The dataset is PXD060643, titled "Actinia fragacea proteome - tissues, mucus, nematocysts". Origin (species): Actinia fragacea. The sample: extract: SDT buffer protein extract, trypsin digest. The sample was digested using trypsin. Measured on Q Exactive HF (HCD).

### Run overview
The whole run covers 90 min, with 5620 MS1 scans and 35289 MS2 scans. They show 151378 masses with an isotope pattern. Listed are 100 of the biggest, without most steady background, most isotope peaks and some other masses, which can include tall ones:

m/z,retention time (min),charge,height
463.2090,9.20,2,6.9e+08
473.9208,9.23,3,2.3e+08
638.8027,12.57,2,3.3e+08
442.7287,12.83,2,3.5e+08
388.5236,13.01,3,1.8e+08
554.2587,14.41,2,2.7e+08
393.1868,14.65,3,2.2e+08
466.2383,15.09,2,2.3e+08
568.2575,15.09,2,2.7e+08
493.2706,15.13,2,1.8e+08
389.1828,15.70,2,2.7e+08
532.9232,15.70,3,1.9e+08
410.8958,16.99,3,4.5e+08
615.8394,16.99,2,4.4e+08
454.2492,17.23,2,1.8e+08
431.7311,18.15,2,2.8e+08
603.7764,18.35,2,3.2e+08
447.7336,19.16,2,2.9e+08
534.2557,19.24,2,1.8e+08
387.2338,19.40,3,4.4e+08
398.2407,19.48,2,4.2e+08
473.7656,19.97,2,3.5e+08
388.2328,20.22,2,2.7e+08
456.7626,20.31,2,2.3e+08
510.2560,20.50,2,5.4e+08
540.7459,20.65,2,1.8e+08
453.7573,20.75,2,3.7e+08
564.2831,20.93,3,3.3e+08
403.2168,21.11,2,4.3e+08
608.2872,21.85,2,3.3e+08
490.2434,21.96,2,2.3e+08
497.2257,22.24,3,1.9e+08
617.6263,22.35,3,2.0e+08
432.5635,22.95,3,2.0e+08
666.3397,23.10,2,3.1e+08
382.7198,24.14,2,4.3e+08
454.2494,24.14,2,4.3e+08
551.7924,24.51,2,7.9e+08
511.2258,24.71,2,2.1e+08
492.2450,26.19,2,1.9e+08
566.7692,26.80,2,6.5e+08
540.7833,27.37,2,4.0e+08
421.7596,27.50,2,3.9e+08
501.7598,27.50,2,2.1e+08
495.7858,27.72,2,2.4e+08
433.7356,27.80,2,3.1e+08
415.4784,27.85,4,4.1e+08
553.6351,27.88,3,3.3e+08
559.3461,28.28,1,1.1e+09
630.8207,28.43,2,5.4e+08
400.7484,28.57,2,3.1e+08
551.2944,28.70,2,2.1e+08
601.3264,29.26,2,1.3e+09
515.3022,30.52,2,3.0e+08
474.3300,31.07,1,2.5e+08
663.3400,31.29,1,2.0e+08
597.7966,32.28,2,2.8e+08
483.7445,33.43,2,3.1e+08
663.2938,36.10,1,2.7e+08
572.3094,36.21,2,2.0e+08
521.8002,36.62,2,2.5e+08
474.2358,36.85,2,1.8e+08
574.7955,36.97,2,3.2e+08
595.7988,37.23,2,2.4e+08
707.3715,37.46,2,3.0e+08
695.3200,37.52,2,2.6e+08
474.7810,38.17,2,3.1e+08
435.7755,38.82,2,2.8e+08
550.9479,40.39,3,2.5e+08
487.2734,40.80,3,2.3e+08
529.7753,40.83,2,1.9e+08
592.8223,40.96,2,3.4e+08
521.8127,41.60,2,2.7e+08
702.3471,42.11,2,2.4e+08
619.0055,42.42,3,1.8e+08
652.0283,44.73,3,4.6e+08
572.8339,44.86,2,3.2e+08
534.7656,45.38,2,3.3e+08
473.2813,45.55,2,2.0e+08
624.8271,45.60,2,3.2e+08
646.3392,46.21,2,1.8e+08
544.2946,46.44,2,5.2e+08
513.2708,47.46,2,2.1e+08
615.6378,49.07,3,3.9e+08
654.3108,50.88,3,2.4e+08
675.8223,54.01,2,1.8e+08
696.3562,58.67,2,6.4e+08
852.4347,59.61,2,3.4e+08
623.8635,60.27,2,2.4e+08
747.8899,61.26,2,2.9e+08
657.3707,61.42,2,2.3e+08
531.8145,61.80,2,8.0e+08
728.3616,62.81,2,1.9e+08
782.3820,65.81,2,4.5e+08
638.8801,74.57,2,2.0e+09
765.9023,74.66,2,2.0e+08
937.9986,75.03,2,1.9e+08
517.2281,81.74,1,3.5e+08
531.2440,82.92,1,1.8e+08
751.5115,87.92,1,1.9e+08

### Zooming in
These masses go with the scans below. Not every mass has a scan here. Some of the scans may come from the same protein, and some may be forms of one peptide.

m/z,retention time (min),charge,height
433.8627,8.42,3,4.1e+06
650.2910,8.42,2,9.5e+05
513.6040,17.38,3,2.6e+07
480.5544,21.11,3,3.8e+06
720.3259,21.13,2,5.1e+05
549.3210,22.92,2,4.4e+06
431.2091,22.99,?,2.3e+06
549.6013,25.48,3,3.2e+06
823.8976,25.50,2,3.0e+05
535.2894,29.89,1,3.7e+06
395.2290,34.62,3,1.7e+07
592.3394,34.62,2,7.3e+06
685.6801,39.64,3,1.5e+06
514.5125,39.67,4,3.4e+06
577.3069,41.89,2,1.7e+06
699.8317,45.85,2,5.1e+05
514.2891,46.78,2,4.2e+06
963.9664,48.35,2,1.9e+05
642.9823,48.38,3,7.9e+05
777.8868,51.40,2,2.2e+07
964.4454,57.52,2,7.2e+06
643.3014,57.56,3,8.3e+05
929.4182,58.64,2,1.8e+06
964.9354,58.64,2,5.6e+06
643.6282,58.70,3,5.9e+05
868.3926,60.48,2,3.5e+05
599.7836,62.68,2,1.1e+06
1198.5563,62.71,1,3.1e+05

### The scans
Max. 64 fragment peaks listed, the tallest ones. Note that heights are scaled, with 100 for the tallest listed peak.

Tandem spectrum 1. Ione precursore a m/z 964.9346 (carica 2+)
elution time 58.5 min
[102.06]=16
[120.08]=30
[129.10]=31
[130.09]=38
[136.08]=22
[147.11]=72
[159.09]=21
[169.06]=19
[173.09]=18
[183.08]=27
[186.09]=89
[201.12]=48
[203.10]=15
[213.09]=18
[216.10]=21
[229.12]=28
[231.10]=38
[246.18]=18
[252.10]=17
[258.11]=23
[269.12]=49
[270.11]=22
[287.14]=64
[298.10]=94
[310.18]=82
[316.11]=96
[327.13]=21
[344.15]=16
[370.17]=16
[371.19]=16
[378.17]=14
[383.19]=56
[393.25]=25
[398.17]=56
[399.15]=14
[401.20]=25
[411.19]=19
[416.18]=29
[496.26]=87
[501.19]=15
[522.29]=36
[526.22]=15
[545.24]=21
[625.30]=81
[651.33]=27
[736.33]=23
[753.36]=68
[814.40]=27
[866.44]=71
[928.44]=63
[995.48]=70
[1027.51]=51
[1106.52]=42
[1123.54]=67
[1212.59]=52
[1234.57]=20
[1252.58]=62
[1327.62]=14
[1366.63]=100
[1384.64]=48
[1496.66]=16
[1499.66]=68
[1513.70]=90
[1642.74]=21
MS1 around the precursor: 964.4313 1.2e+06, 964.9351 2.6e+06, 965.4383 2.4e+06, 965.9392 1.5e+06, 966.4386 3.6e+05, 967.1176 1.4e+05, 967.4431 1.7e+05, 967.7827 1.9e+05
Assignment: ANTEFNEQELQEWYK (confidence 99%)
Peak labels: 147.11 is y1, 310.18 is y2, 496.26 is y3, 625.30 is y4, 753.36 is y5, 866.44 is y6, 995.48 is y7, 1123.54 is y8, 1252.58 is y9, 1366.63 is y10, 1513.70 is y11, 1642.74 is y12, 186.09 is b2, 287.14 is b3, 416.18 is b4, 129.10 is y1-H2O, 130.09 is y1-NH3, 736.33 is y5-NH3, 1106.52 is y8-NH3, 1234.57 is y9-H2O, 1496.66 is y11-NH3, 169.06 is b2-NH3, 269.12 is b3-H2O, 270.11 is b3-NH3, 398.17 is b4-H2O, 399.15 is b4-NH3, 545.24 is b5-H2O, 203.10 is int. TE-CO, 213.09 is int. TE-H2O, 216.10 is int. NT, 231.10 is int. TE, 258.11 is int. EQ, 371.19 is int. QEL, 378.17 is int. TEF, 501.19 is int. NEQE, 102.06 is imm(E), 120.08 is imm(F), 136.08 is imm(Y), 159.09 is imm(W)

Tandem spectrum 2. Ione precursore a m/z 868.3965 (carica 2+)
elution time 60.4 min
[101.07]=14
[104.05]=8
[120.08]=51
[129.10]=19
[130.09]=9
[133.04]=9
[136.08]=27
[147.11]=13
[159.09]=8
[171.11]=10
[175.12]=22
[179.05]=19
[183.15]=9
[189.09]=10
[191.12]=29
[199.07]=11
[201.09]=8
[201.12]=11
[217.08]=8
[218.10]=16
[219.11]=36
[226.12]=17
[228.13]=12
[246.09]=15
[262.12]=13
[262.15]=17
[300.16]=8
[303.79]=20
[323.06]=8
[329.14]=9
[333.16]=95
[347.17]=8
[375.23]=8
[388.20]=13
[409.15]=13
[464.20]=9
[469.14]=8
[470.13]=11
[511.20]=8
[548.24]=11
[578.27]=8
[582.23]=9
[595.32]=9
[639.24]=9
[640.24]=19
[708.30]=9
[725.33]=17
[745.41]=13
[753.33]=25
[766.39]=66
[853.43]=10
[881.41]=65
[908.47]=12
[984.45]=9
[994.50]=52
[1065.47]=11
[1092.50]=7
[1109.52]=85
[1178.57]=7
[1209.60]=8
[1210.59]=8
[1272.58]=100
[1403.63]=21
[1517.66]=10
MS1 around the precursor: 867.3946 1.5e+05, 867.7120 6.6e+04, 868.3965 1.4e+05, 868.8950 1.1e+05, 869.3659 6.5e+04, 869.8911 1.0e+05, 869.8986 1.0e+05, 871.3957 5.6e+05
Assignment: AFNMYDLDGNGYISR (confidence 99%)
Peak labels: 175.12 is y1, 262.15 is y2, 375.23 is y3, 595.32 is y5, 766.39 is y7, 881.41 is y8, 994.50 is y9, 1109.52 is y10, 1272.58 is y11, 1403.63 is y12, 1517.66 is y13, 219.11 is b2, 333.16 is b3, 464.20 is b4, 1092.50 is y10-NH3, 191.12 is a2, 201.12 is int. IS, 218.10 is int. NM-CO, 246.09 is int. NM, 262.12 is int. FN, 409.15 is int. NMY, 104.05 is imm(M), 120.08 is imm(F), 136.08 is imm(Y)

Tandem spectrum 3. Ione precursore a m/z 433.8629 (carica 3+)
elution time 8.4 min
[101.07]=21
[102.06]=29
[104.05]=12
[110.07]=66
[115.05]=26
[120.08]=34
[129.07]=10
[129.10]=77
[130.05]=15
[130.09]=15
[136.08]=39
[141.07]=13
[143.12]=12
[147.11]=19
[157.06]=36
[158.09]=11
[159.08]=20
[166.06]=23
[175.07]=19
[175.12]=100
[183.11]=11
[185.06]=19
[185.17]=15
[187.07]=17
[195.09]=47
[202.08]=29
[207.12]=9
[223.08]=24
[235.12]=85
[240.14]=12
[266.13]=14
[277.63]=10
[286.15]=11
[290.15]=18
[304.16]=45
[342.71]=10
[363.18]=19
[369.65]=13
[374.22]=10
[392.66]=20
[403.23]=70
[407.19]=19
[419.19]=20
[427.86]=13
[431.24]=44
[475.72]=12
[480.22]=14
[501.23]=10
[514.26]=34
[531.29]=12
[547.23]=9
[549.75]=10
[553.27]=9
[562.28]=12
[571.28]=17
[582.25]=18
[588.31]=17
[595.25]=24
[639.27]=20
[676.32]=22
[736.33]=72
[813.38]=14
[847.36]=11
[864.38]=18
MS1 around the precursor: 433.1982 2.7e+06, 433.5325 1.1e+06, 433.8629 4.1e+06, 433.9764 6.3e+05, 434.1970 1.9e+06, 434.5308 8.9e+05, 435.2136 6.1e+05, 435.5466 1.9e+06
Assignment: SNPHQPGYEDR (confidence 99%)
Peak labels: 175.12 is y1, 290.15 is y2, 419.19 is y3, 582.25 is y4, 639.27 is y5, 736.33 is y6, 864.38 is y7, 501.23 is y8^2+, 549.75 is y9^2+, 202.08 is b2, 158.09 is y1-NH3, 847.36 is y7-NH3, 185.06 is b2-NH3, 547.23 is b5-NH3, 427.86 is parent-H2O^3+, 363.18 is int. PHQ, 101.07 is imm(Q), 102.06 is imm(E), 110.07 is imm(H), 136.08 is imm(Y)

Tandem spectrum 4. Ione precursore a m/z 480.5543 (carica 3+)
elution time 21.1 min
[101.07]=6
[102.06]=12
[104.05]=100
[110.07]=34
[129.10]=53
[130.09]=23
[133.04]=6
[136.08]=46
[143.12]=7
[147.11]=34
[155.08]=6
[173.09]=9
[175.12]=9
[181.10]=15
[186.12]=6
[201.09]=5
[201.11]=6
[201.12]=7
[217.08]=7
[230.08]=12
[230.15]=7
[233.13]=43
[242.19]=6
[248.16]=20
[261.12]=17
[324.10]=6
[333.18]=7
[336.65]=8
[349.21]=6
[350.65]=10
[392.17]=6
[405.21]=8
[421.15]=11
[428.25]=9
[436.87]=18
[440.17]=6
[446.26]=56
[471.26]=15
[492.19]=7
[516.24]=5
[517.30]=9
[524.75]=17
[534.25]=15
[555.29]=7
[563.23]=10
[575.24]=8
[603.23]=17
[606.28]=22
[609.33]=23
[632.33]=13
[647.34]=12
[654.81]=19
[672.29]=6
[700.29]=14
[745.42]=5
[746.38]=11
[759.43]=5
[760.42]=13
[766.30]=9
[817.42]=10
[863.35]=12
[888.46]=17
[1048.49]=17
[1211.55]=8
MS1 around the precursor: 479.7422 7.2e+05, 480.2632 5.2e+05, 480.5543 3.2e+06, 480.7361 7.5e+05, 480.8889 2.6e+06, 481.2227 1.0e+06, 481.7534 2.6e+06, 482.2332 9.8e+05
Assignment: MPYC(cam)AAHYPTTK (confidence 99%)
Peak labels: 147.11 is y1, 248.16 is y2, 349.21 is y3, 446.26 is y4, 609.33 is y5, 746.38 is y6, 817.42 is y7, 888.46 is y8, 1048.49 is y9, 524.75 is y9^2+, 1211.55 is y10, 606.28 is y10^2+, 654.81 is y11^2+, 436.87 is y11^3+, 392.17 is b3, 129.10 is y1-H2O, 130.09 is y1-NH3, 230.15 is y2-H2O, 428.25 is y4-H2O, 201.11 is a2, 233.13 is int. PY-CO, 261.12 is int. PY, 324.10 is int. YC(cam), 421.15 is int. PYC(cam), 440.17 is int. C(cam)AAH, 492.19 is int. PYC(cam)A, 563.23 is int. PYC(cam)AA, 700.29 is int. PYC(cam)AAH, 104.05 is imm(M), 110.07 is imm(H), 133.04 is imm(C(cam)), 136.08 is imm(Y)

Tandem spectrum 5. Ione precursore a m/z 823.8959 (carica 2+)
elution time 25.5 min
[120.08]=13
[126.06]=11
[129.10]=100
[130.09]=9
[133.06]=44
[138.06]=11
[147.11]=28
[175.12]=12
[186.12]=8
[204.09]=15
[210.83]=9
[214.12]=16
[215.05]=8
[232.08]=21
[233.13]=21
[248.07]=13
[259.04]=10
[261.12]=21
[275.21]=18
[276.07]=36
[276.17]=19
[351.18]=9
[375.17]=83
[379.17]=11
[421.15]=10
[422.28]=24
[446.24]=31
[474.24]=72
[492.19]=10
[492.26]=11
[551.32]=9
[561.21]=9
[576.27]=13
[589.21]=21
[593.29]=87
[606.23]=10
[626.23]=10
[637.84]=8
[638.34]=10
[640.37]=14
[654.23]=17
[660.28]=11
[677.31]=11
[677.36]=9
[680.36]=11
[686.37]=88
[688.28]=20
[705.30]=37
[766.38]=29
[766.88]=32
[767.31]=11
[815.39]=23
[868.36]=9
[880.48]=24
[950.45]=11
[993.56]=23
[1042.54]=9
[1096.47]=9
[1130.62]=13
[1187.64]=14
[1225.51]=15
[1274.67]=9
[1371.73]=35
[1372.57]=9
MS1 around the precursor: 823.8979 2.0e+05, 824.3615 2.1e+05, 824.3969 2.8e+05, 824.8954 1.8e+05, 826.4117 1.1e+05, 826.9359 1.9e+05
Assignment: DC(cam)PSGHLTVEEFKK (confidence 99%)
Peak labels: 147.11 is y1, 275.21 is y2, 422.28 is y3, 551.32 is y4, 680.36 is y5, 880.48 is y7, 993.56 is y8, 1130.62 is y9, 1187.64 is y10, 1274.67 is y11, 637.84 is y11^2+, 1371.73 is y12, 686.37 is y12^2+, 766.38 is y13^2+, 276.07 is b2, 654.23 is b6, 767.31 is b7, 868.36 is b8, 1096.47 is b10, 1225.51 is b11, 1372.57 is b12, 129.10 is y1-H2O, 130.09 is y1-NH3, 677.36 is y12-H2O^2+, 248.07 is a2, 626.23 is a6, 815.39 is parent-NH3^2+, 379.17 is int. PSGH, 492.26 is int. PSGHL, 120.08 is imm(F), 638.34 is y11^2+ iso1, 766.88 is y13^2+ iso1

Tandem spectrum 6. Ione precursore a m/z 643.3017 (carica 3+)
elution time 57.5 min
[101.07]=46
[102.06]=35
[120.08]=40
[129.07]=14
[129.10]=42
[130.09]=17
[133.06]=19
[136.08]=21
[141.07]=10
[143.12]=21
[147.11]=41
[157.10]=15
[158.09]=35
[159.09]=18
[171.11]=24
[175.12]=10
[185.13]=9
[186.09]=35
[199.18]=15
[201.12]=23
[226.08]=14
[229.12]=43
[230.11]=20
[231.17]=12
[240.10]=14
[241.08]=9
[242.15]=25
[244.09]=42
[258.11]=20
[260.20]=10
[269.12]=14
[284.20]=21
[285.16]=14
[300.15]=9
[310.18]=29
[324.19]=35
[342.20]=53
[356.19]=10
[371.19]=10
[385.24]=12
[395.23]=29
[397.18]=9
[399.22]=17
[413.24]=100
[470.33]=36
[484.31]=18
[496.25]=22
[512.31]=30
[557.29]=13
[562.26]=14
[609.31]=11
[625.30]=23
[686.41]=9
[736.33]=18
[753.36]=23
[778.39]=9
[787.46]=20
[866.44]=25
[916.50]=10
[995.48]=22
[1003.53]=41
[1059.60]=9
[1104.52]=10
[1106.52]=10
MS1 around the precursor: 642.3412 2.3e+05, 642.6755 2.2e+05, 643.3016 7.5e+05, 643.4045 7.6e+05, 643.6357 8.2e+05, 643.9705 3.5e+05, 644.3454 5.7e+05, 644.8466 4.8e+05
Assignment: NATQFNEQELQEWYK (confidence 99%)
Peak labels: 147.11 is y1, 310.18 is y2, 496.25 is y3, 625.30 is y4, 753.36 is y5, 866.44 is y6, 995.48 is y7, 186.09 is b2, 562.26 is b5, 129.10 is y1-H2O, 130.09 is y1-NH3, 736.33 is y5-NH3, 1106.52 is y8-NH3, 269.12 is b3-H2O, 397.18 is b4-H2O, 158.09 is a2, 371.19 is int. QEL, 101.07 is imm(Q), 102.06 is imm(E), 120.08 is imm(F), 136.08 is imm(Y), 159.09 is imm(W)

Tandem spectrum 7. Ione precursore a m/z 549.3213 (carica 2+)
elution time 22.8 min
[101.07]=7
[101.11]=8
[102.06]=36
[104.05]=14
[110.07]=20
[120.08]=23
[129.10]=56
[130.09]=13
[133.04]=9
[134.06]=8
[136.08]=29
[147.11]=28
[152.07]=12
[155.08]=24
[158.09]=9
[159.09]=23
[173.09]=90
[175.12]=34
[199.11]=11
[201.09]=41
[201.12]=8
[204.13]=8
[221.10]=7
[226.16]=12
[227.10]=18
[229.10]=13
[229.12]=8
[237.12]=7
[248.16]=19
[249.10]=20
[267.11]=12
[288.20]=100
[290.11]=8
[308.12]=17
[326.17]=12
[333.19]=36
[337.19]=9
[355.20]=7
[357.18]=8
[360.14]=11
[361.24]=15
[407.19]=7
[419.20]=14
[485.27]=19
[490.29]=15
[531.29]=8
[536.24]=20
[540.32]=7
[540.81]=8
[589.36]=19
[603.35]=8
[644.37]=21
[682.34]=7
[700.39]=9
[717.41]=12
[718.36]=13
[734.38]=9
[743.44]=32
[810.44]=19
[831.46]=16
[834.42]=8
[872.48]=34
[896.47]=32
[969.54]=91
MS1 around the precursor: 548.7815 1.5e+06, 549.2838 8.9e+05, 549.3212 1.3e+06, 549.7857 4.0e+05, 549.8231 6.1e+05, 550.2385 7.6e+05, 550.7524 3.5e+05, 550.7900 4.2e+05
Assignment: KPEVLQDLR (confidence 99%)
Peak labels: 175.12 is y1, 288.20 is y2, 531.29 is y4, 644.37 is y5, 743.44 is y6, 872.48 is y7, 969.54 is y8, 485.27 is y8^2+, 226.16 is b2, 355.20 is b3, 810.44 is b7, 158.09 is y1-NH3, 337.19 is b3-H2O, 101.11 is a1, 540.32 is parent-H2O^2+, 540.81 is parent-NH3^2+, 326.17 is int. PEV, 357.18 is int. LQD, 682.34 is int. PEVLQD, 101.07 is imm(Q), 102.06 is imm(E)

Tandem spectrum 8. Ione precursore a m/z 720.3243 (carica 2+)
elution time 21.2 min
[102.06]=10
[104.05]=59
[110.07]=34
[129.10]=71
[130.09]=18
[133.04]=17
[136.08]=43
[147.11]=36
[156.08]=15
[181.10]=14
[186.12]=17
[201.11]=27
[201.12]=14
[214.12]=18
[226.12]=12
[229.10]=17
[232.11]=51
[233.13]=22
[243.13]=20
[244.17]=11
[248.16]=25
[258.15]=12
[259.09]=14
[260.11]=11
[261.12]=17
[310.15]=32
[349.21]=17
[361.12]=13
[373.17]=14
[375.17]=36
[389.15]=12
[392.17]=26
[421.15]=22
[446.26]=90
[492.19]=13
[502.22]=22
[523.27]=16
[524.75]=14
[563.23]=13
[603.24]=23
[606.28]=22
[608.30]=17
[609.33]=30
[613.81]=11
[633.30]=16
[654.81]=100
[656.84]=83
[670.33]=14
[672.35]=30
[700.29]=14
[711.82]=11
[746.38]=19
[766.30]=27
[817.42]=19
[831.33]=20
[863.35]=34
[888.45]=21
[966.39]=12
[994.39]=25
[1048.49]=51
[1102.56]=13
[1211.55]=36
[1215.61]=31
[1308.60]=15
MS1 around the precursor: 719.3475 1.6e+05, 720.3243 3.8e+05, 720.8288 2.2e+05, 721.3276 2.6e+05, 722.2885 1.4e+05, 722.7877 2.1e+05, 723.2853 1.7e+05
The same neutral mass as scan 4, in a different charge state and at about the same time. Recurring here: that scan's y6, y7, y8, y9, y9^2+, y10, y10^2+ and y11^2+.
Assignment: MPYC(cam)AAHYPTTK (confidence 99%)
Peak labels: 147.11 is y1, 248.16 is y2, 349.21 is y3, 446.26 is y4, 609.33 is y5, 746.38 is y6, 817.42 is y7, 888.45 is y8, 1048.49 is y9, 524.75 is y9^2+, 1211.55 is y10, 606.28 is y10^2+, 1308.60 is y11, 654.81 is y11^2+, 229.10 is b2, 392.17 is b3, 831.33 is b7, 994.39 is b8, 129.10 is y1-H2O, 130.09 is y1-NH3, 201.11 is a2, 966.39 is a8, 711.82 is parent-NH3^2+, 233.13 is int. PY-CO, 261.12 is int. PY, 421.15 is int. PYC(cam), 492.19 is int. PYC(cam)A, 563.23 is int. PYC(cam)AA, 700.29 is int. PYC(cam)AAH, 104.05 is imm(M), 110.07 is imm(H), 133.04 is imm(C(cam)), 136.08 is imm(Y)

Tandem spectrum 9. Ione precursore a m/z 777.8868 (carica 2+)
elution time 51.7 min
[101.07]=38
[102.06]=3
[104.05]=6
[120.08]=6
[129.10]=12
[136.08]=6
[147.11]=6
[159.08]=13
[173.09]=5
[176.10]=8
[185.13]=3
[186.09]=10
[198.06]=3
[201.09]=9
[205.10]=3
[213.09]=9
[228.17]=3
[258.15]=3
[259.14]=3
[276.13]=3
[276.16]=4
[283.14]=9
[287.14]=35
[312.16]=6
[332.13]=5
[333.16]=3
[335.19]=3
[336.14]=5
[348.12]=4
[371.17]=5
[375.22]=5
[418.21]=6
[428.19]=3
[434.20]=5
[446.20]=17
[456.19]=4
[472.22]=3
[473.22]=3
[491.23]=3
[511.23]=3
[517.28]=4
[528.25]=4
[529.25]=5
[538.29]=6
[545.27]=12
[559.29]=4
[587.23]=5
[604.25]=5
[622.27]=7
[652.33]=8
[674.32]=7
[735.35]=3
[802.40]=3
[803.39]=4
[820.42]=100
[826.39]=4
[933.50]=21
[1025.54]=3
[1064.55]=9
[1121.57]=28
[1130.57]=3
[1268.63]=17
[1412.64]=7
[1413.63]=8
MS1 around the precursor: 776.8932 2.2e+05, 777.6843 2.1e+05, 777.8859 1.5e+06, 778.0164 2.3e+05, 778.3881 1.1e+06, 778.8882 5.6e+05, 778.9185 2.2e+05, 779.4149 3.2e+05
Assignment: TGQFGMIPANYVEK (confidence 99%)
Peak labels: 147.11 is y1, 276.16 is y2, 375.22 is y3, 538.29 is y4, 652.33 is y5, 820.42 is y7, 933.50 is y8, 1064.55 is y9, 1121.57 is y10, 1268.63 is y11, 159.08 is b2, 287.14 is b3, 434.20 is b4, 491.23 is b5, 622.27 is b6, 735.35 is b7, 129.10 is y1-H2O, 258.15 is y2-H2O, 802.40 is y7-H2O, 803.39 is y7-NH3, 473.22 is b5-H2O, 604.25 is b6-H2O, 259.14 is a3, 186.09 is int. GQ, 205.10 is int. FG, 276.13 is int. QF, 283.14 is int. PAN, 333.16 is int. GQF, 336.14 is int. FGM, 446.20 is int. PANY, 545.27 is int. PANYV, 674.32 is int. PANYVE, 101.07 is imm(Q), 102.06 is imm(E), 104.05 is imm(M), 120.08 is imm(F), 136.08 is imm(Y)
Probably co-isolated: AEM(ox)MPDVKPDMSGVTQFDSTK, charge 3, m/z 777.35; its peaks: 201.09 is b2, 335.19 is y3, 348.12 is b3, 826.39 is y7, 1412.64 is y13

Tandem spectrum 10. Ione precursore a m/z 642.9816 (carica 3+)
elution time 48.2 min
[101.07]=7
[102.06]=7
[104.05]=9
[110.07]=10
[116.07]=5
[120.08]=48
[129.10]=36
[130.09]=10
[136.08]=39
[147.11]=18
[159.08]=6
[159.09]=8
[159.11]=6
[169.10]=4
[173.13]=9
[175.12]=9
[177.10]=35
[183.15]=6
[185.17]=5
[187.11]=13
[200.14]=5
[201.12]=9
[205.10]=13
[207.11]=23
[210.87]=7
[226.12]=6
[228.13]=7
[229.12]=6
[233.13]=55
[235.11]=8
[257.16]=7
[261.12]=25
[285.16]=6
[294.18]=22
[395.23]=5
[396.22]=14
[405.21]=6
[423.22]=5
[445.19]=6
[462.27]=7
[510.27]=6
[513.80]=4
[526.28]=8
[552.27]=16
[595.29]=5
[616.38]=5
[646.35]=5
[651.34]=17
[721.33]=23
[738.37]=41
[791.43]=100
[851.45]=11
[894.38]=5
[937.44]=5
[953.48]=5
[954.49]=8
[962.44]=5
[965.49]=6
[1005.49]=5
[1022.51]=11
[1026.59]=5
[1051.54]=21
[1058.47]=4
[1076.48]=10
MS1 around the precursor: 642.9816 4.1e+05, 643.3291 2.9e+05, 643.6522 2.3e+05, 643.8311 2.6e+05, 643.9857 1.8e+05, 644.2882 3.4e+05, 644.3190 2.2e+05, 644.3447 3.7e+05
Assignment: GFLKDC(cam)PSGNLSVEEFK (confidence 99%)
Peak labels: 147.11 is y1, 294.18 is y2, 423.22 is y3, 552.27 is y4, 651.34 is y5, 738.37 is y6, 851.45 is y7, 965.49 is y8, 1022.51 is y9, 205.10 is b2, 721.33 is b6, 962.44 is b9, 1076.48 is b10, 595.29 is b11^2+, 129.10 is y1-H2O, 130.09 is y1-NH3, 405.21 is y3-H2O, 1005.49 is y9-NH3, 1058.47 is b10-H2O, 177.10 is a2, 285.16 is int. GNL, 445.19 is int. SVEE, 102.06 is imm(E), 120.08 is imm(F)

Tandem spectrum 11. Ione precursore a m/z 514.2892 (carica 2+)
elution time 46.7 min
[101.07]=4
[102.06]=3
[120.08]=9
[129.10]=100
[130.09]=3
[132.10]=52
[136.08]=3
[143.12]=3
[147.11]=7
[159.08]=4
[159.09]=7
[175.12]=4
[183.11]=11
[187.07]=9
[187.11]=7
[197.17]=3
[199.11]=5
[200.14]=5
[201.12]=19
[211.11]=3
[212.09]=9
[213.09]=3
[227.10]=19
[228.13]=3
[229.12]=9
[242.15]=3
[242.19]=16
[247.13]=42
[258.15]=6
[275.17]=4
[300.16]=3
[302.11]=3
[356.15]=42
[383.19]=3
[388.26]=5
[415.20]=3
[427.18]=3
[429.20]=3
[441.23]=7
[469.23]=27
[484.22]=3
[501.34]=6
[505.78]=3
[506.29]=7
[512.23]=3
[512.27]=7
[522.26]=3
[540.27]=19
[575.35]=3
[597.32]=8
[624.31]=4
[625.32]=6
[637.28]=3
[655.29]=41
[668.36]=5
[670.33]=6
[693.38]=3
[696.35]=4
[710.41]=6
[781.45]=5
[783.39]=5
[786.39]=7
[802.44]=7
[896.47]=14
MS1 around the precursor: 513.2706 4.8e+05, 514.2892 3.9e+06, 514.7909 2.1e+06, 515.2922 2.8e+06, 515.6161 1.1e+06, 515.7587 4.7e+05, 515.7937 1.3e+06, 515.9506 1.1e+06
Assignment: LKPEELADL (confidence 98%)
Peak labels: 132.10 is y1, 247.13 is y2, 786.39 is y7, 242.19 is b2, 597.32 is b5, 710.41 is b6, 781.45 is b7, 896.47 is b8, 229.12 is y2-H2O, 300.16 is y3-H2O, 693.38 is b6-NH3, 356.15 is int. PEE, 429.20 is int. ELAD, 469.23 is int. PEEL, 540.27 is int. PEELA, 655.29 is int. PEELAD, 102.06 is imm(E)

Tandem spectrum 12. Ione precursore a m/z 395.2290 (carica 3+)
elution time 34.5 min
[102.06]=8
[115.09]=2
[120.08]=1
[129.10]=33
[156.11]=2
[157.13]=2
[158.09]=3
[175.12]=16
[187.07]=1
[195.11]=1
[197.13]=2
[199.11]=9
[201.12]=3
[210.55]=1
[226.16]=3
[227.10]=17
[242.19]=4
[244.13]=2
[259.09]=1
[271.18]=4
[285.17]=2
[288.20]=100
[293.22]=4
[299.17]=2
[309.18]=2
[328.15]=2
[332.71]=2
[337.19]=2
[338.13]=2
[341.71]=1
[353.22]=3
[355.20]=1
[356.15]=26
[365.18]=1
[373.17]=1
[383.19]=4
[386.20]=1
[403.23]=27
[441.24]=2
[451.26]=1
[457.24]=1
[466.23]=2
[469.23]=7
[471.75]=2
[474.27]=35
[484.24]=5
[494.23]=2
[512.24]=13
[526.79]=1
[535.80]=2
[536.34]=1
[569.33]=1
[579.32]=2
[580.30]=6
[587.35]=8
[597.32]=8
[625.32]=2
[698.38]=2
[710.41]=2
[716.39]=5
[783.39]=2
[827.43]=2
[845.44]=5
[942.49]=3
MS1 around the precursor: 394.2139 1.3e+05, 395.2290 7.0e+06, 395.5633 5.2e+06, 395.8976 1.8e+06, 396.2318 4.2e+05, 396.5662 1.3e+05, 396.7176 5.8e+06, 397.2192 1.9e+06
Relative to scan 11, the neutral mass is about 156.10 Da heavier. The peaks in common include scan 11's b2, b5 and b6. Shifted by that mass: scan 11's y1 to 288.20 (y2 here), y2 to 403.23 (y3 here), y7 to 942.49 (y8 here).
Assignment: LKPEELADLR (confidence 99%)
Peak labels: 175.12 is y1, 288.20 is y2, 403.23 is y3, 474.27 is y4, 587.35 is y5, 716.39 is y6, 845.44 is y7, 942.49 is y8, 471.75 is y8^2+, 535.80 is y9^2+, 242.19 is b2, 597.32 is b5, 299.17 is b5^2+, 710.41 is b6, 158.09 is y1-NH3, 271.18 is y2-NH3, 386.20 is y3-NH3, 457.24 is y4-NH3, 698.38 is y6-H2O, 827.43 is y7-H2O, 526.79 is y9-H2O^2+, 451.26 is b4-NH3, 579.32 is b5-H2O, 580.30 is b5-NH3, 569.33 is a5, 187.07 is int. AD, 199.11 is int. PE-CO, 226.16 is int. KP, 227.10 is int. PE, 259.09 is int. EE, 337.19 is int. KPE-H2O, 338.13 is int. PEE-H2O, 355.20 is int. KPE, 356.15 is int. PEE, 469.23 is int. PEEL, 484.24 is int. KPEE, 102.06 is imm(E)

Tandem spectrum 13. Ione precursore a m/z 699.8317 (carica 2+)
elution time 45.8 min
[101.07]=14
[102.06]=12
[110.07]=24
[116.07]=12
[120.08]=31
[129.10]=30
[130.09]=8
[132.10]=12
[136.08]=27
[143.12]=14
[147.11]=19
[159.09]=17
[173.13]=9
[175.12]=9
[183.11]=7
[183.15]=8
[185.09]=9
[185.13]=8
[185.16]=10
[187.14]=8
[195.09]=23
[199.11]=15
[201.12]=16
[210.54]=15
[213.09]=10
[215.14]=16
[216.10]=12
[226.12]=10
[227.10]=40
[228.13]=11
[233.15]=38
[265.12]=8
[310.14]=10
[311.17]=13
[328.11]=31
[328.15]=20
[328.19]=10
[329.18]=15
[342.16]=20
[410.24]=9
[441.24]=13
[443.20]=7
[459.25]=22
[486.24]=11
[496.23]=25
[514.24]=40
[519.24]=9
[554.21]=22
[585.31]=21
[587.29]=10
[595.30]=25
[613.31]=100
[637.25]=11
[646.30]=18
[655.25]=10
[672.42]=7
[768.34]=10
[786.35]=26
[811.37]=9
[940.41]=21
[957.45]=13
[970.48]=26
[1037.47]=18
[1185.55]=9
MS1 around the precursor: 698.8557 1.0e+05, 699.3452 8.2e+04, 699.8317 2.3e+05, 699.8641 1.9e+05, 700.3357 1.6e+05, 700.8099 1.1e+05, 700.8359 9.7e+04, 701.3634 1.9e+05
Assignment: GHFTAVPDDPETL (confidence 99%)
Peak labels: 132.10 is y1, 233.15 is y2, 459.25 is y4, 786.35 is y7, 195.09 is b2, 342.16 is b3, 443.20 is b4, 514.24 is b5, 613.31 is b6, 940.41 is b9, 1037.47 is b10, 519.24 is b10^2+, 215.14 is y2-H2O, 441.24 is y4-H2O, 768.34 is y7-H2O, 496.23 is b5-H2O, 595.30 is b6-H2O, 486.24 is a5, 585.31 is a6, 185.09 is int. PD-CO, 199.11 is int. PE-CO, 213.09 is int. PD, 227.10 is int. PE, 310.14 is int. PET-H2O, 328.11 is int. PDD, 328.15 is int. PET, 554.21 is int. PDDPE, 655.25 is int. PDDPET, 102.06 is imm(E), 110.07 is imm(H), 120.08 is imm(F)

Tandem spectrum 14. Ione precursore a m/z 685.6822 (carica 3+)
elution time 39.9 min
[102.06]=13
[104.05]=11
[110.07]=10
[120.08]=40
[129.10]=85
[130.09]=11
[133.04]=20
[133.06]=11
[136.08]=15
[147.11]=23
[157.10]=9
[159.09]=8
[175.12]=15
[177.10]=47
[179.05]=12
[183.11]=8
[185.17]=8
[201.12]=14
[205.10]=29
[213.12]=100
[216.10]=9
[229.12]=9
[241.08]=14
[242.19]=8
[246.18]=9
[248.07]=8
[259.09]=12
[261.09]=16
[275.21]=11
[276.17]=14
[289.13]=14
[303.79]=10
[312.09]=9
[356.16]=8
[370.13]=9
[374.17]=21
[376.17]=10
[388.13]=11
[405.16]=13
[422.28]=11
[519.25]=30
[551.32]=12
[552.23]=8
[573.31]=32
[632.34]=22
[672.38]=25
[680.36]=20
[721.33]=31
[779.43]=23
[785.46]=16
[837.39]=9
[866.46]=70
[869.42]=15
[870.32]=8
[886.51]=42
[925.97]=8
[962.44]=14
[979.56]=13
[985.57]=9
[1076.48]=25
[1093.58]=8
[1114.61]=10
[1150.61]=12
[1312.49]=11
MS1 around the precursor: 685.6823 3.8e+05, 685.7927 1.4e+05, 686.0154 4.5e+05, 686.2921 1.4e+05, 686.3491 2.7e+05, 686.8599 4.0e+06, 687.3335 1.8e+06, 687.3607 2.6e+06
Compared with scan 10, the neutral mass is about 128.10 Da heavier. The peaks in common include scan 10's b2, b6, b9, b10 and y1. Shifted by that mass: scan 10's y2 to 422.28 (y3 here), y3 to 551.32 (y4 here), y4 to 680.36 (y5 here), y5 to 779.43 (y6 here), y6 to 866.46 (y7 here).
Assignment: GFLKDC(cam)PSGNLSVEEFKK (confidence 99%)
Peak labels: 147.11 is y1, 275.21 is y2, 422.28 is y3, 551.32 is y4, 680.36 is y5, 779.43 is y6, 866.46 is y7, 1093.58 is y9, 1150.61 is y10, 869.42 is y15^2+, 925.97 is y16^2+, 205.10 is b2, 721.33 is b6, 962.44 is b9, 1076.48 is b10, 129.10 is y1-H2O, 130.09 is y1-NH3, 177.10 is a2, 356.16 is int. PSGN, 102.06 is imm(E), 120.08 is imm(F), 133.04 is imm(C(cam))

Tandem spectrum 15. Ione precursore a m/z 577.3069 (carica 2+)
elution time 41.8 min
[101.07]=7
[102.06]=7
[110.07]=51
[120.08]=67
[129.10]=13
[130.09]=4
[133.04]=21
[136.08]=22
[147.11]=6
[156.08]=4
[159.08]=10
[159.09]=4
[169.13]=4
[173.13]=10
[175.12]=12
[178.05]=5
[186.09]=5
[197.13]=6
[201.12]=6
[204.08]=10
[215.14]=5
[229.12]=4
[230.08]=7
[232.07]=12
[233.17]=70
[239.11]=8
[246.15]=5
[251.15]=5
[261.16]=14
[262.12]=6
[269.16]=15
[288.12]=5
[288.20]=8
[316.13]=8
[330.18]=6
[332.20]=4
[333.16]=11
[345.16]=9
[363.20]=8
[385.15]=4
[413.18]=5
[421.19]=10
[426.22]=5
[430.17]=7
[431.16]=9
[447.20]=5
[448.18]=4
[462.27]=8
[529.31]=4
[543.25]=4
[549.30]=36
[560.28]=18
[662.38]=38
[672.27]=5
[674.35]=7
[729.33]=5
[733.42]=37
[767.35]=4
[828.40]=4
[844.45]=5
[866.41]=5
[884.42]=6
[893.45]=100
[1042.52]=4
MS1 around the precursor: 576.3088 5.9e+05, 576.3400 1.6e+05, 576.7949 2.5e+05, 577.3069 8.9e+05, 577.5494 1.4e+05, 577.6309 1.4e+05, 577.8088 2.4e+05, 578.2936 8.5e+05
Assignment: FIC(cam)ALSVTSR (confidence 99%)
Peak labels: 175.12 is y1, 363.20 is y3, 462.27 is y4, 549.30 is y5, 662.38 is y6, 733.42 is y7, 893.45 is y8, 261.16 is b2, 421.19 is b3, 233.17 is a2, 173.13 is int. LS-CO, 201.12 is int. LS, 204.08 is int. C(cam)A-CO, 232.07 is int. C(cam)A, 345.16 is int. IC(cam)A, 120.08 is imm(F), 133.04 is imm(C(cam))

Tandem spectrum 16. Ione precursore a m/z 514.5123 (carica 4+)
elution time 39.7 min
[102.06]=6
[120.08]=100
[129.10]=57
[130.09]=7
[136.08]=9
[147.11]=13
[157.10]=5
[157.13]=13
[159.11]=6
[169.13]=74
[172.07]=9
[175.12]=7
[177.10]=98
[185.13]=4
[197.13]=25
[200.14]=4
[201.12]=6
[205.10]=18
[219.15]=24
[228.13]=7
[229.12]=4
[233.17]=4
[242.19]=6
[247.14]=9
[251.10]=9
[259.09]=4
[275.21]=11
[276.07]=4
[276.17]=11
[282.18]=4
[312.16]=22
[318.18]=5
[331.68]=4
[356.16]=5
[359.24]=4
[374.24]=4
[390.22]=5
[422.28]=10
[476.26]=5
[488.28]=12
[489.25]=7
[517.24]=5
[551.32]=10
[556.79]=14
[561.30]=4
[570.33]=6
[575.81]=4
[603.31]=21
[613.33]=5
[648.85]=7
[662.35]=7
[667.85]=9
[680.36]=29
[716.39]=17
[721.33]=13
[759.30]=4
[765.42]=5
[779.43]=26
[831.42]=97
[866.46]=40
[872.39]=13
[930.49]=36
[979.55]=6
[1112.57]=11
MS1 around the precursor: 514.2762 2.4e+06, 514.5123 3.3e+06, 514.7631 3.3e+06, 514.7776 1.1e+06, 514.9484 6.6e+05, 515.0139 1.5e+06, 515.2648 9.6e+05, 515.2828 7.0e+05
The same neutral mass as scan 14, in a different charge state and at about the same time. Recurring here: scan 14's b6, y1, y2, y3, y4, y5, y6 and y7.
Assignment: GFLKDC(cam)PSGNLSVEEFKK (confidence 99%)
Peak labels: 147.11 is y1, 275.21 is y2, 422.28 is y3, 551.32 is y4, 680.36 is y5, 779.43 is y6, 390.22 is y6^2+, 866.46 is y7, 979.55 is y8, 575.81 is y10^2+, 667.85 is y12^2+, 205.10 is b2, 318.18 is b3, 561.30 is b5, 721.33 is b6, 129.10 is y1-H2O, 130.09 is y1-NH3, 662.35 is y5-H2O, 331.68 is y5-H2O^2+, 177.10 is a2, 172.07 is int. GN, 200.14 is int. NL-CO, 201.12 is int. LS, 228.13 is int. NL, 229.12 is int. VE, 242.19 is int. LK, 259.09 is int. EE, 276.07 is int. DC(cam), 276.17 is int. FK, 356.16 is int. PSGN, 517.24 is int. LKDC(cam), 102.06 is imm(E), 120.08 is imm(F)

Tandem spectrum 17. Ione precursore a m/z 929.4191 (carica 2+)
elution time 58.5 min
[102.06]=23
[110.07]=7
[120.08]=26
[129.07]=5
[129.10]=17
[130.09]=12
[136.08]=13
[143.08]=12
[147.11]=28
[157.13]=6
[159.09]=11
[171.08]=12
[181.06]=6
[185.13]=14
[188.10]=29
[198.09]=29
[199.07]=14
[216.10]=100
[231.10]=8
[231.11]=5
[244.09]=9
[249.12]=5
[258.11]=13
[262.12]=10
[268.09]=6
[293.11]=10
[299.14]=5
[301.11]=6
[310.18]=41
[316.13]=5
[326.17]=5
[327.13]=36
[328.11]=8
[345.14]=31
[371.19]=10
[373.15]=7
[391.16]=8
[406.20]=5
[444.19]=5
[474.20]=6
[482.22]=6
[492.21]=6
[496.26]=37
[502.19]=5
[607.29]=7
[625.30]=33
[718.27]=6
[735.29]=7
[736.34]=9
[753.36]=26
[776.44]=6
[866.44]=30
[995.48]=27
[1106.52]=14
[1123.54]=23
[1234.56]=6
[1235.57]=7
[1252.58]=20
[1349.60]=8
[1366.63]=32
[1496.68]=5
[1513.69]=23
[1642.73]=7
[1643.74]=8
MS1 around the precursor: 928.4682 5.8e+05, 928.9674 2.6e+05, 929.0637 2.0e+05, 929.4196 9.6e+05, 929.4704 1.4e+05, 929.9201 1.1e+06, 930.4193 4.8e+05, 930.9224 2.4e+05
Compared with scan 1, this peptide measures about 71.03 Da lighter. The two peak together, so the shorter may have broken off the longer in the ion source. Recurring here: that scan's y5, y6, y7, y8, y9, y10, y11 and y12. Moved by the same mass: scan 1's b3 to 216.10 (b2 here), b4 to 345.14 (b3 here).
Assignment: NTEFNEQELQEWYK (confidence 99%)
Peak labels: 147.11 is y1, 310.18 is y2, 496.26 is y3, 625.30 is y4, 753.36 is y5, 866.44 is y6, 995.48 is y7, 1123.54 is y8, 1252.58 is y9, 1366.63 is y10, 1513.69 is y11, 1642.73 is y12, 216.10 is b2, 345.14 is b3, 492.21 is b4, 129.10 is y1-H2O, 130.09 is y1-NH3, 607.29 is y4-H2O, 736.34 is y5-NH3, 1106.52 is y8-NH3, 1234.56 is y9-H2O, 1235.57 is y9-NH3, 1349.60 is y10-NH3, 1496.68 is y11-NH3, 198.09 is b2-H2O, 199.07 is b2-NH3, 327.13 is b3-H2O, 328.11 is b3-NH3, 474.20 is b4-H2O, 718.27 is b6-NH3, 188.10 is a2, 231.10 is int. TE, 244.09 is int. NE, 258.11 is int. EQ, 262.12 is int. FN, 316.13 is int. EW, 371.19 is int. QEL, 373.15 is int. EFN-H2O, 391.16 is int. EFN, 444.19 is int. QEW, 102.06 is imm(E), 120.08 is imm(F), 136.08 is imm(Y), 159.09 is imm(W), 1643.74 is y12 iso1

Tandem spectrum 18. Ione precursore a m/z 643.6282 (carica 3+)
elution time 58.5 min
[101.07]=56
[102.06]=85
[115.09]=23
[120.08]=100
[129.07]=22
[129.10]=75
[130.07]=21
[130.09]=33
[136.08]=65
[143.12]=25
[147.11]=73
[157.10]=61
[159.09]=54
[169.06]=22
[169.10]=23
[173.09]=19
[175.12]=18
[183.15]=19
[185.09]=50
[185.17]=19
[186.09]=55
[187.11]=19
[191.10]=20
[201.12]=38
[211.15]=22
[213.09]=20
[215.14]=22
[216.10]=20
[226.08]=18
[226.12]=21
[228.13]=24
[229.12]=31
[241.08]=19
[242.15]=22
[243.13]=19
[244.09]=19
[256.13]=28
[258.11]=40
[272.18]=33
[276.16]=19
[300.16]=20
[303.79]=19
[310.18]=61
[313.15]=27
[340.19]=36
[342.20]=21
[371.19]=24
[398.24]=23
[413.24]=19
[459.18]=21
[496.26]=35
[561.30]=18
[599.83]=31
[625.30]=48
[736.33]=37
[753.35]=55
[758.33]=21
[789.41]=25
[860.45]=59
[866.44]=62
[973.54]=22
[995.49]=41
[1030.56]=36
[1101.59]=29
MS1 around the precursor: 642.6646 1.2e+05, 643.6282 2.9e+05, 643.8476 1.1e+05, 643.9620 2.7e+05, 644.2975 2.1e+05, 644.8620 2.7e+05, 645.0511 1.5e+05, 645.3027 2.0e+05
The same neutral mass as scan 1, at another charge and at about the same time. Shared peaks include scan 1's b2, y1, y2, y3, y4, y5, y6 and y7.
Assignment: ANTEFNEQELQEWYK (confidence 99%)
Peak labels: 147.11 is y1, 310.18 is y2, 496.26 is y3, 625.30 is y4, 313.15 is y4^2+, 753.35 is y5, 866.44 is y6, 995.49 is y7, 186.09 is b2, 129.10 is y1-H2O, 130.09 is y1-NH3, 736.33 is y5-NH3, 169.06 is b2-NH3, 371.19 is int. QEL, 101.07 is imm(Q), 102.06 is imm(E), 120.08 is imm(F), 136.08 is imm(Y), 159.09 is imm(W)

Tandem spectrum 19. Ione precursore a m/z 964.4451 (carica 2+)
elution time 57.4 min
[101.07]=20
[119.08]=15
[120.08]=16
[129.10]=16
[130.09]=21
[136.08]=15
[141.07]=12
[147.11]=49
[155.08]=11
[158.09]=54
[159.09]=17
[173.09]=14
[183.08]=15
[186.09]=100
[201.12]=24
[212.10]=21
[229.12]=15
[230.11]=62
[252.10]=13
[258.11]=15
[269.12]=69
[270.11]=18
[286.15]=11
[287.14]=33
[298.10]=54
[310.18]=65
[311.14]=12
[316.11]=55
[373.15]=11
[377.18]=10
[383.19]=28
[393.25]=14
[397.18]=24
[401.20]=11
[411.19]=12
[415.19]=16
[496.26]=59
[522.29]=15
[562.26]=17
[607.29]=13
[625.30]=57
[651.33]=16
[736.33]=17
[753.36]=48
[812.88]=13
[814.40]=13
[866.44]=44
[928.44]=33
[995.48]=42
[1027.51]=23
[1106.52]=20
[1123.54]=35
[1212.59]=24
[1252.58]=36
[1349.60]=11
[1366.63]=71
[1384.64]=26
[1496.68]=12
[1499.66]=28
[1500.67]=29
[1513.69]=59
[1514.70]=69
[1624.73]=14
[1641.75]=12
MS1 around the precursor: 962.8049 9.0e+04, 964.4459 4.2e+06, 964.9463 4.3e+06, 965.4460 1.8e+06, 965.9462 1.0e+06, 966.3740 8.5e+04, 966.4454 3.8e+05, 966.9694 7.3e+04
Same neutral mass as scan 6, in a different charge state and at about the same time. Shared peaks include scan 6's b5, y1, y2, y3, y4, y5, y6 and y7.
Assignment: NATQFNEQELQEWYK (confidence 99%)
Peak labels: 147.11 is y1, 310.18 is y2, 496.26 is y3, 625.30 is y4, 753.36 is y5, 866.44 is y6, 995.48 is y7, 1123.54 is y8, 1252.58 is y9, 1366.63 is y10, 1513.69 is y11, 1641.75 is y12, 186.09 is b2, 287.14 is b3, 415.19 is b4, 562.26 is b5, 129.10 is y1-H2O, 130.09 is y1-NH3, 607.29 is y4-H2O, 736.33 is y5-NH3, 1106.52 is y8-NH3, 1349.60 is y10-NH3, 1496.68 is y11-NH3, 1624.73 is y12-NH3, 269.12 is b3-H2O, 270.11 is b3-NH3, 397.18 is b4-H2O, 158.09 is a2, 155.08 is int. AT-H2O, 173.09 is int. AT, 212.10 is int. TQ-H2O, 230.11 is int. TQ, 258.11 is int. EQ, 377.18 is int. TQF, 101.07 is imm(Q), 120.08 is imm(F), 136.08 is imm(Y), 159.09 is imm(W), 1514.70 is y11 iso1

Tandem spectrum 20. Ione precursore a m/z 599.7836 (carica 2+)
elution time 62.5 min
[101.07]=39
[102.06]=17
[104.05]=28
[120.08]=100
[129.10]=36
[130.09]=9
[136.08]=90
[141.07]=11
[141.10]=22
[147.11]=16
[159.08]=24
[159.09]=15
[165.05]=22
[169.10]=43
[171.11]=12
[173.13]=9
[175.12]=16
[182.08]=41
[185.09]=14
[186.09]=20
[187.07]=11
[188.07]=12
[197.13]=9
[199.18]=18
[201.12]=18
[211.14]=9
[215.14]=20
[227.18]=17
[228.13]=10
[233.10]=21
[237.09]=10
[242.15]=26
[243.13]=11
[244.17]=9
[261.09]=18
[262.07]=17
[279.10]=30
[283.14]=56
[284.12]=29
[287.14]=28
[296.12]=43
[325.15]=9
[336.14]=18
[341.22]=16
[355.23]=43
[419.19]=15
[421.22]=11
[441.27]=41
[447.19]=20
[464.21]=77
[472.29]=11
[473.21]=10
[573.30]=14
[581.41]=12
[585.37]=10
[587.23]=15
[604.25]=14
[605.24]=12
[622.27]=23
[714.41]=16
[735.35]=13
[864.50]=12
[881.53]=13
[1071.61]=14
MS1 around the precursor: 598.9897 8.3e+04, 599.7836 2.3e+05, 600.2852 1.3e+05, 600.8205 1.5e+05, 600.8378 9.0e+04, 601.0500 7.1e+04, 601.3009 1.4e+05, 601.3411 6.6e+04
Relative to scan 9, this peptide measures about 356.21 Da lighter. Shared peaks include that scan's b2, b3, b6 and b7. Moved by the same mass: scan 9's y4 to 182.08 (y1 here), y5 to 296.12 (y2 here), y7 to 464.21 (y4 here).
Assignment: TGQFGMIPANY (confidence 99%)
Peak labels: 182.08 is y1, 296.12 is y2, 464.21 is y4, 159.08 is b2, 287.14 is b3, 622.27 is b6, 735.35 is b7, 279.10 is y2-NH3, 447.19 is y4-NH3, 141.07 is b2-H2O, 473.21 is b5-H2O, 604.25 is b6-H2O, 605.24 is b6-NH3, 283.14 is int. PAN, 336.14 is int. FGM, 101.07 is imm(Q), 104.05 is imm(M), 120.08 is imm(F), 136.08 is imm(Y)

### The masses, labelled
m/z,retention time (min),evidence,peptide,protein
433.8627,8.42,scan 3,SNPHQPGYEDR,LIM and SH3 domain protein Lasp-like (A0A6P8IDY0)
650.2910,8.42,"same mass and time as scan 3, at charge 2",SNPHQPGYEDR,LIM and SH3 domain protein Lasp-like (A0A6P8IDY0)
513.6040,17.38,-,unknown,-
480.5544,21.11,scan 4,MPYC(cam)AAHYPTTK,LIM and SH3 domain protein Lasp-like (A0A6P8IDY0)
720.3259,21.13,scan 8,MPYC(cam)AAHYPTTK,LIM and SH3 domain protein Lasp-like (A0A6P8IDY0)
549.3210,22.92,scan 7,KPEVLQDLR,a variant or close relative of Neurocalcin homolog isoform X1 (A0A6P8IWQ5)
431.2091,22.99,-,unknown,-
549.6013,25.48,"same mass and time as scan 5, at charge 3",DC(cam)PSGHLTVEEFKK,a variant or close relative of Neurocalcin homolog isoform X1 (A0A6P8IWQ5)
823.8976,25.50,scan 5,DC(cam)PSGHLTVEEFKK,a variant or close relative of Neurocalcin homolog isoform X1 (A0A6P8IWQ5)
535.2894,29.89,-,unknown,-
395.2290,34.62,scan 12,LKPEELADLR,Neurocalcin homolog isoform X1 (A0A6P8IWQ5)
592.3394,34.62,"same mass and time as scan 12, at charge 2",LKPEELADLR,Neurocalcin homolog isoform X1 (A0A6P8IWQ5)
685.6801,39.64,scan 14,GFLKDC(cam)PSGNLSVEEFKK,Neurocalcin homolog isoform X1 (A0A6P8IWQ5)
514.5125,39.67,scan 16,GFLKDC(cam)PSGNLSVEEFKK,Neurocalcin homolog isoform X1 (A0A6P8IWQ5)
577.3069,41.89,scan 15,FIC(cam)ALSVTSR,Neurocalcin homolog isoform X1 (A0A6P8IWQ5)
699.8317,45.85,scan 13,GHFTAVPDDPETL,LIM and SH3 domain protein Lasp-like (A0A6P8IDY0)
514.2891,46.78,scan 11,LKPEELADL,Neurocalcin homolog isoform X1 (A0A6P8IWQ5)
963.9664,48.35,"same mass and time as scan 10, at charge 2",GFLKDC(cam)PSGNLSVEEFK,Neurocalcin homolog isoform X1 (A0A6P8IWQ5)
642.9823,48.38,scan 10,GFLKDC(cam)PSGNLSVEEFK,Neurocalcin homolog isoform X1 (A0A6P8IWQ5)
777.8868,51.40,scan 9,TGQFGMIPANYVEK,LIM and SH3 domain protein Lasp-like (A0A6P8IDY0)
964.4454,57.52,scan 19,NATQFNEQELQEWYK,Neurocalcin homolog isoform X1 (A0A6P8IWQ5)
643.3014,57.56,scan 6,NATQFNEQELQEWYK,Neurocalcin homolog isoform X1 (A0A6P8IWQ5)
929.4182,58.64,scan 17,NTEFNEQELQEWYK,a variant or close relative of Neurocalcin homolog isoform X1 (A0A6P8IWQ5)
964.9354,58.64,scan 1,ANTEFNEQELQEWYK,a variant or close relative of Neurocalcin homolog isoform X1 (A0A6P8IWQ5)
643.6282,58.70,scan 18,ANTEFNEQELQEWYK,a variant or close relative of Neurocalcin homolog isoform X1 (A0A6P8IWQ5)
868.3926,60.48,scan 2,AFNMYDLDGNGYISR,Neurocalcin homolog isoform X1 (A0A6P8IWQ5)
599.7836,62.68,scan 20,TGQFGMIPANY,LIM and SH3 domain protein Lasp-like (A0A6P8IDY0)
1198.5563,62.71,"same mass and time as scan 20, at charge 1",TGQFGMIPANY,LIM and SH3 domain protein Lasp-like (A0A6P8IDY0)

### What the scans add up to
- Scans 1, 2, 5, 6, 7, 10, 11, 12, 14, 15, 16, 17, 18 and 19: 11 peptides of Neurocalcin homolog isoform X1 (LOC116305731, A0A6P8IWQ5, Actinia tenebrosa) or of its close relatives.
- Scans 3, 4, 8, 9, 13 and 20: 5 peptides of LIM and SH3 domain protein Lasp-like (LOC116300074, A0A6P8IDY0, Actinia tenebrosa). These scans cover residues 50-61, 95-107, 145-155 and 226-239 of its 240 residues.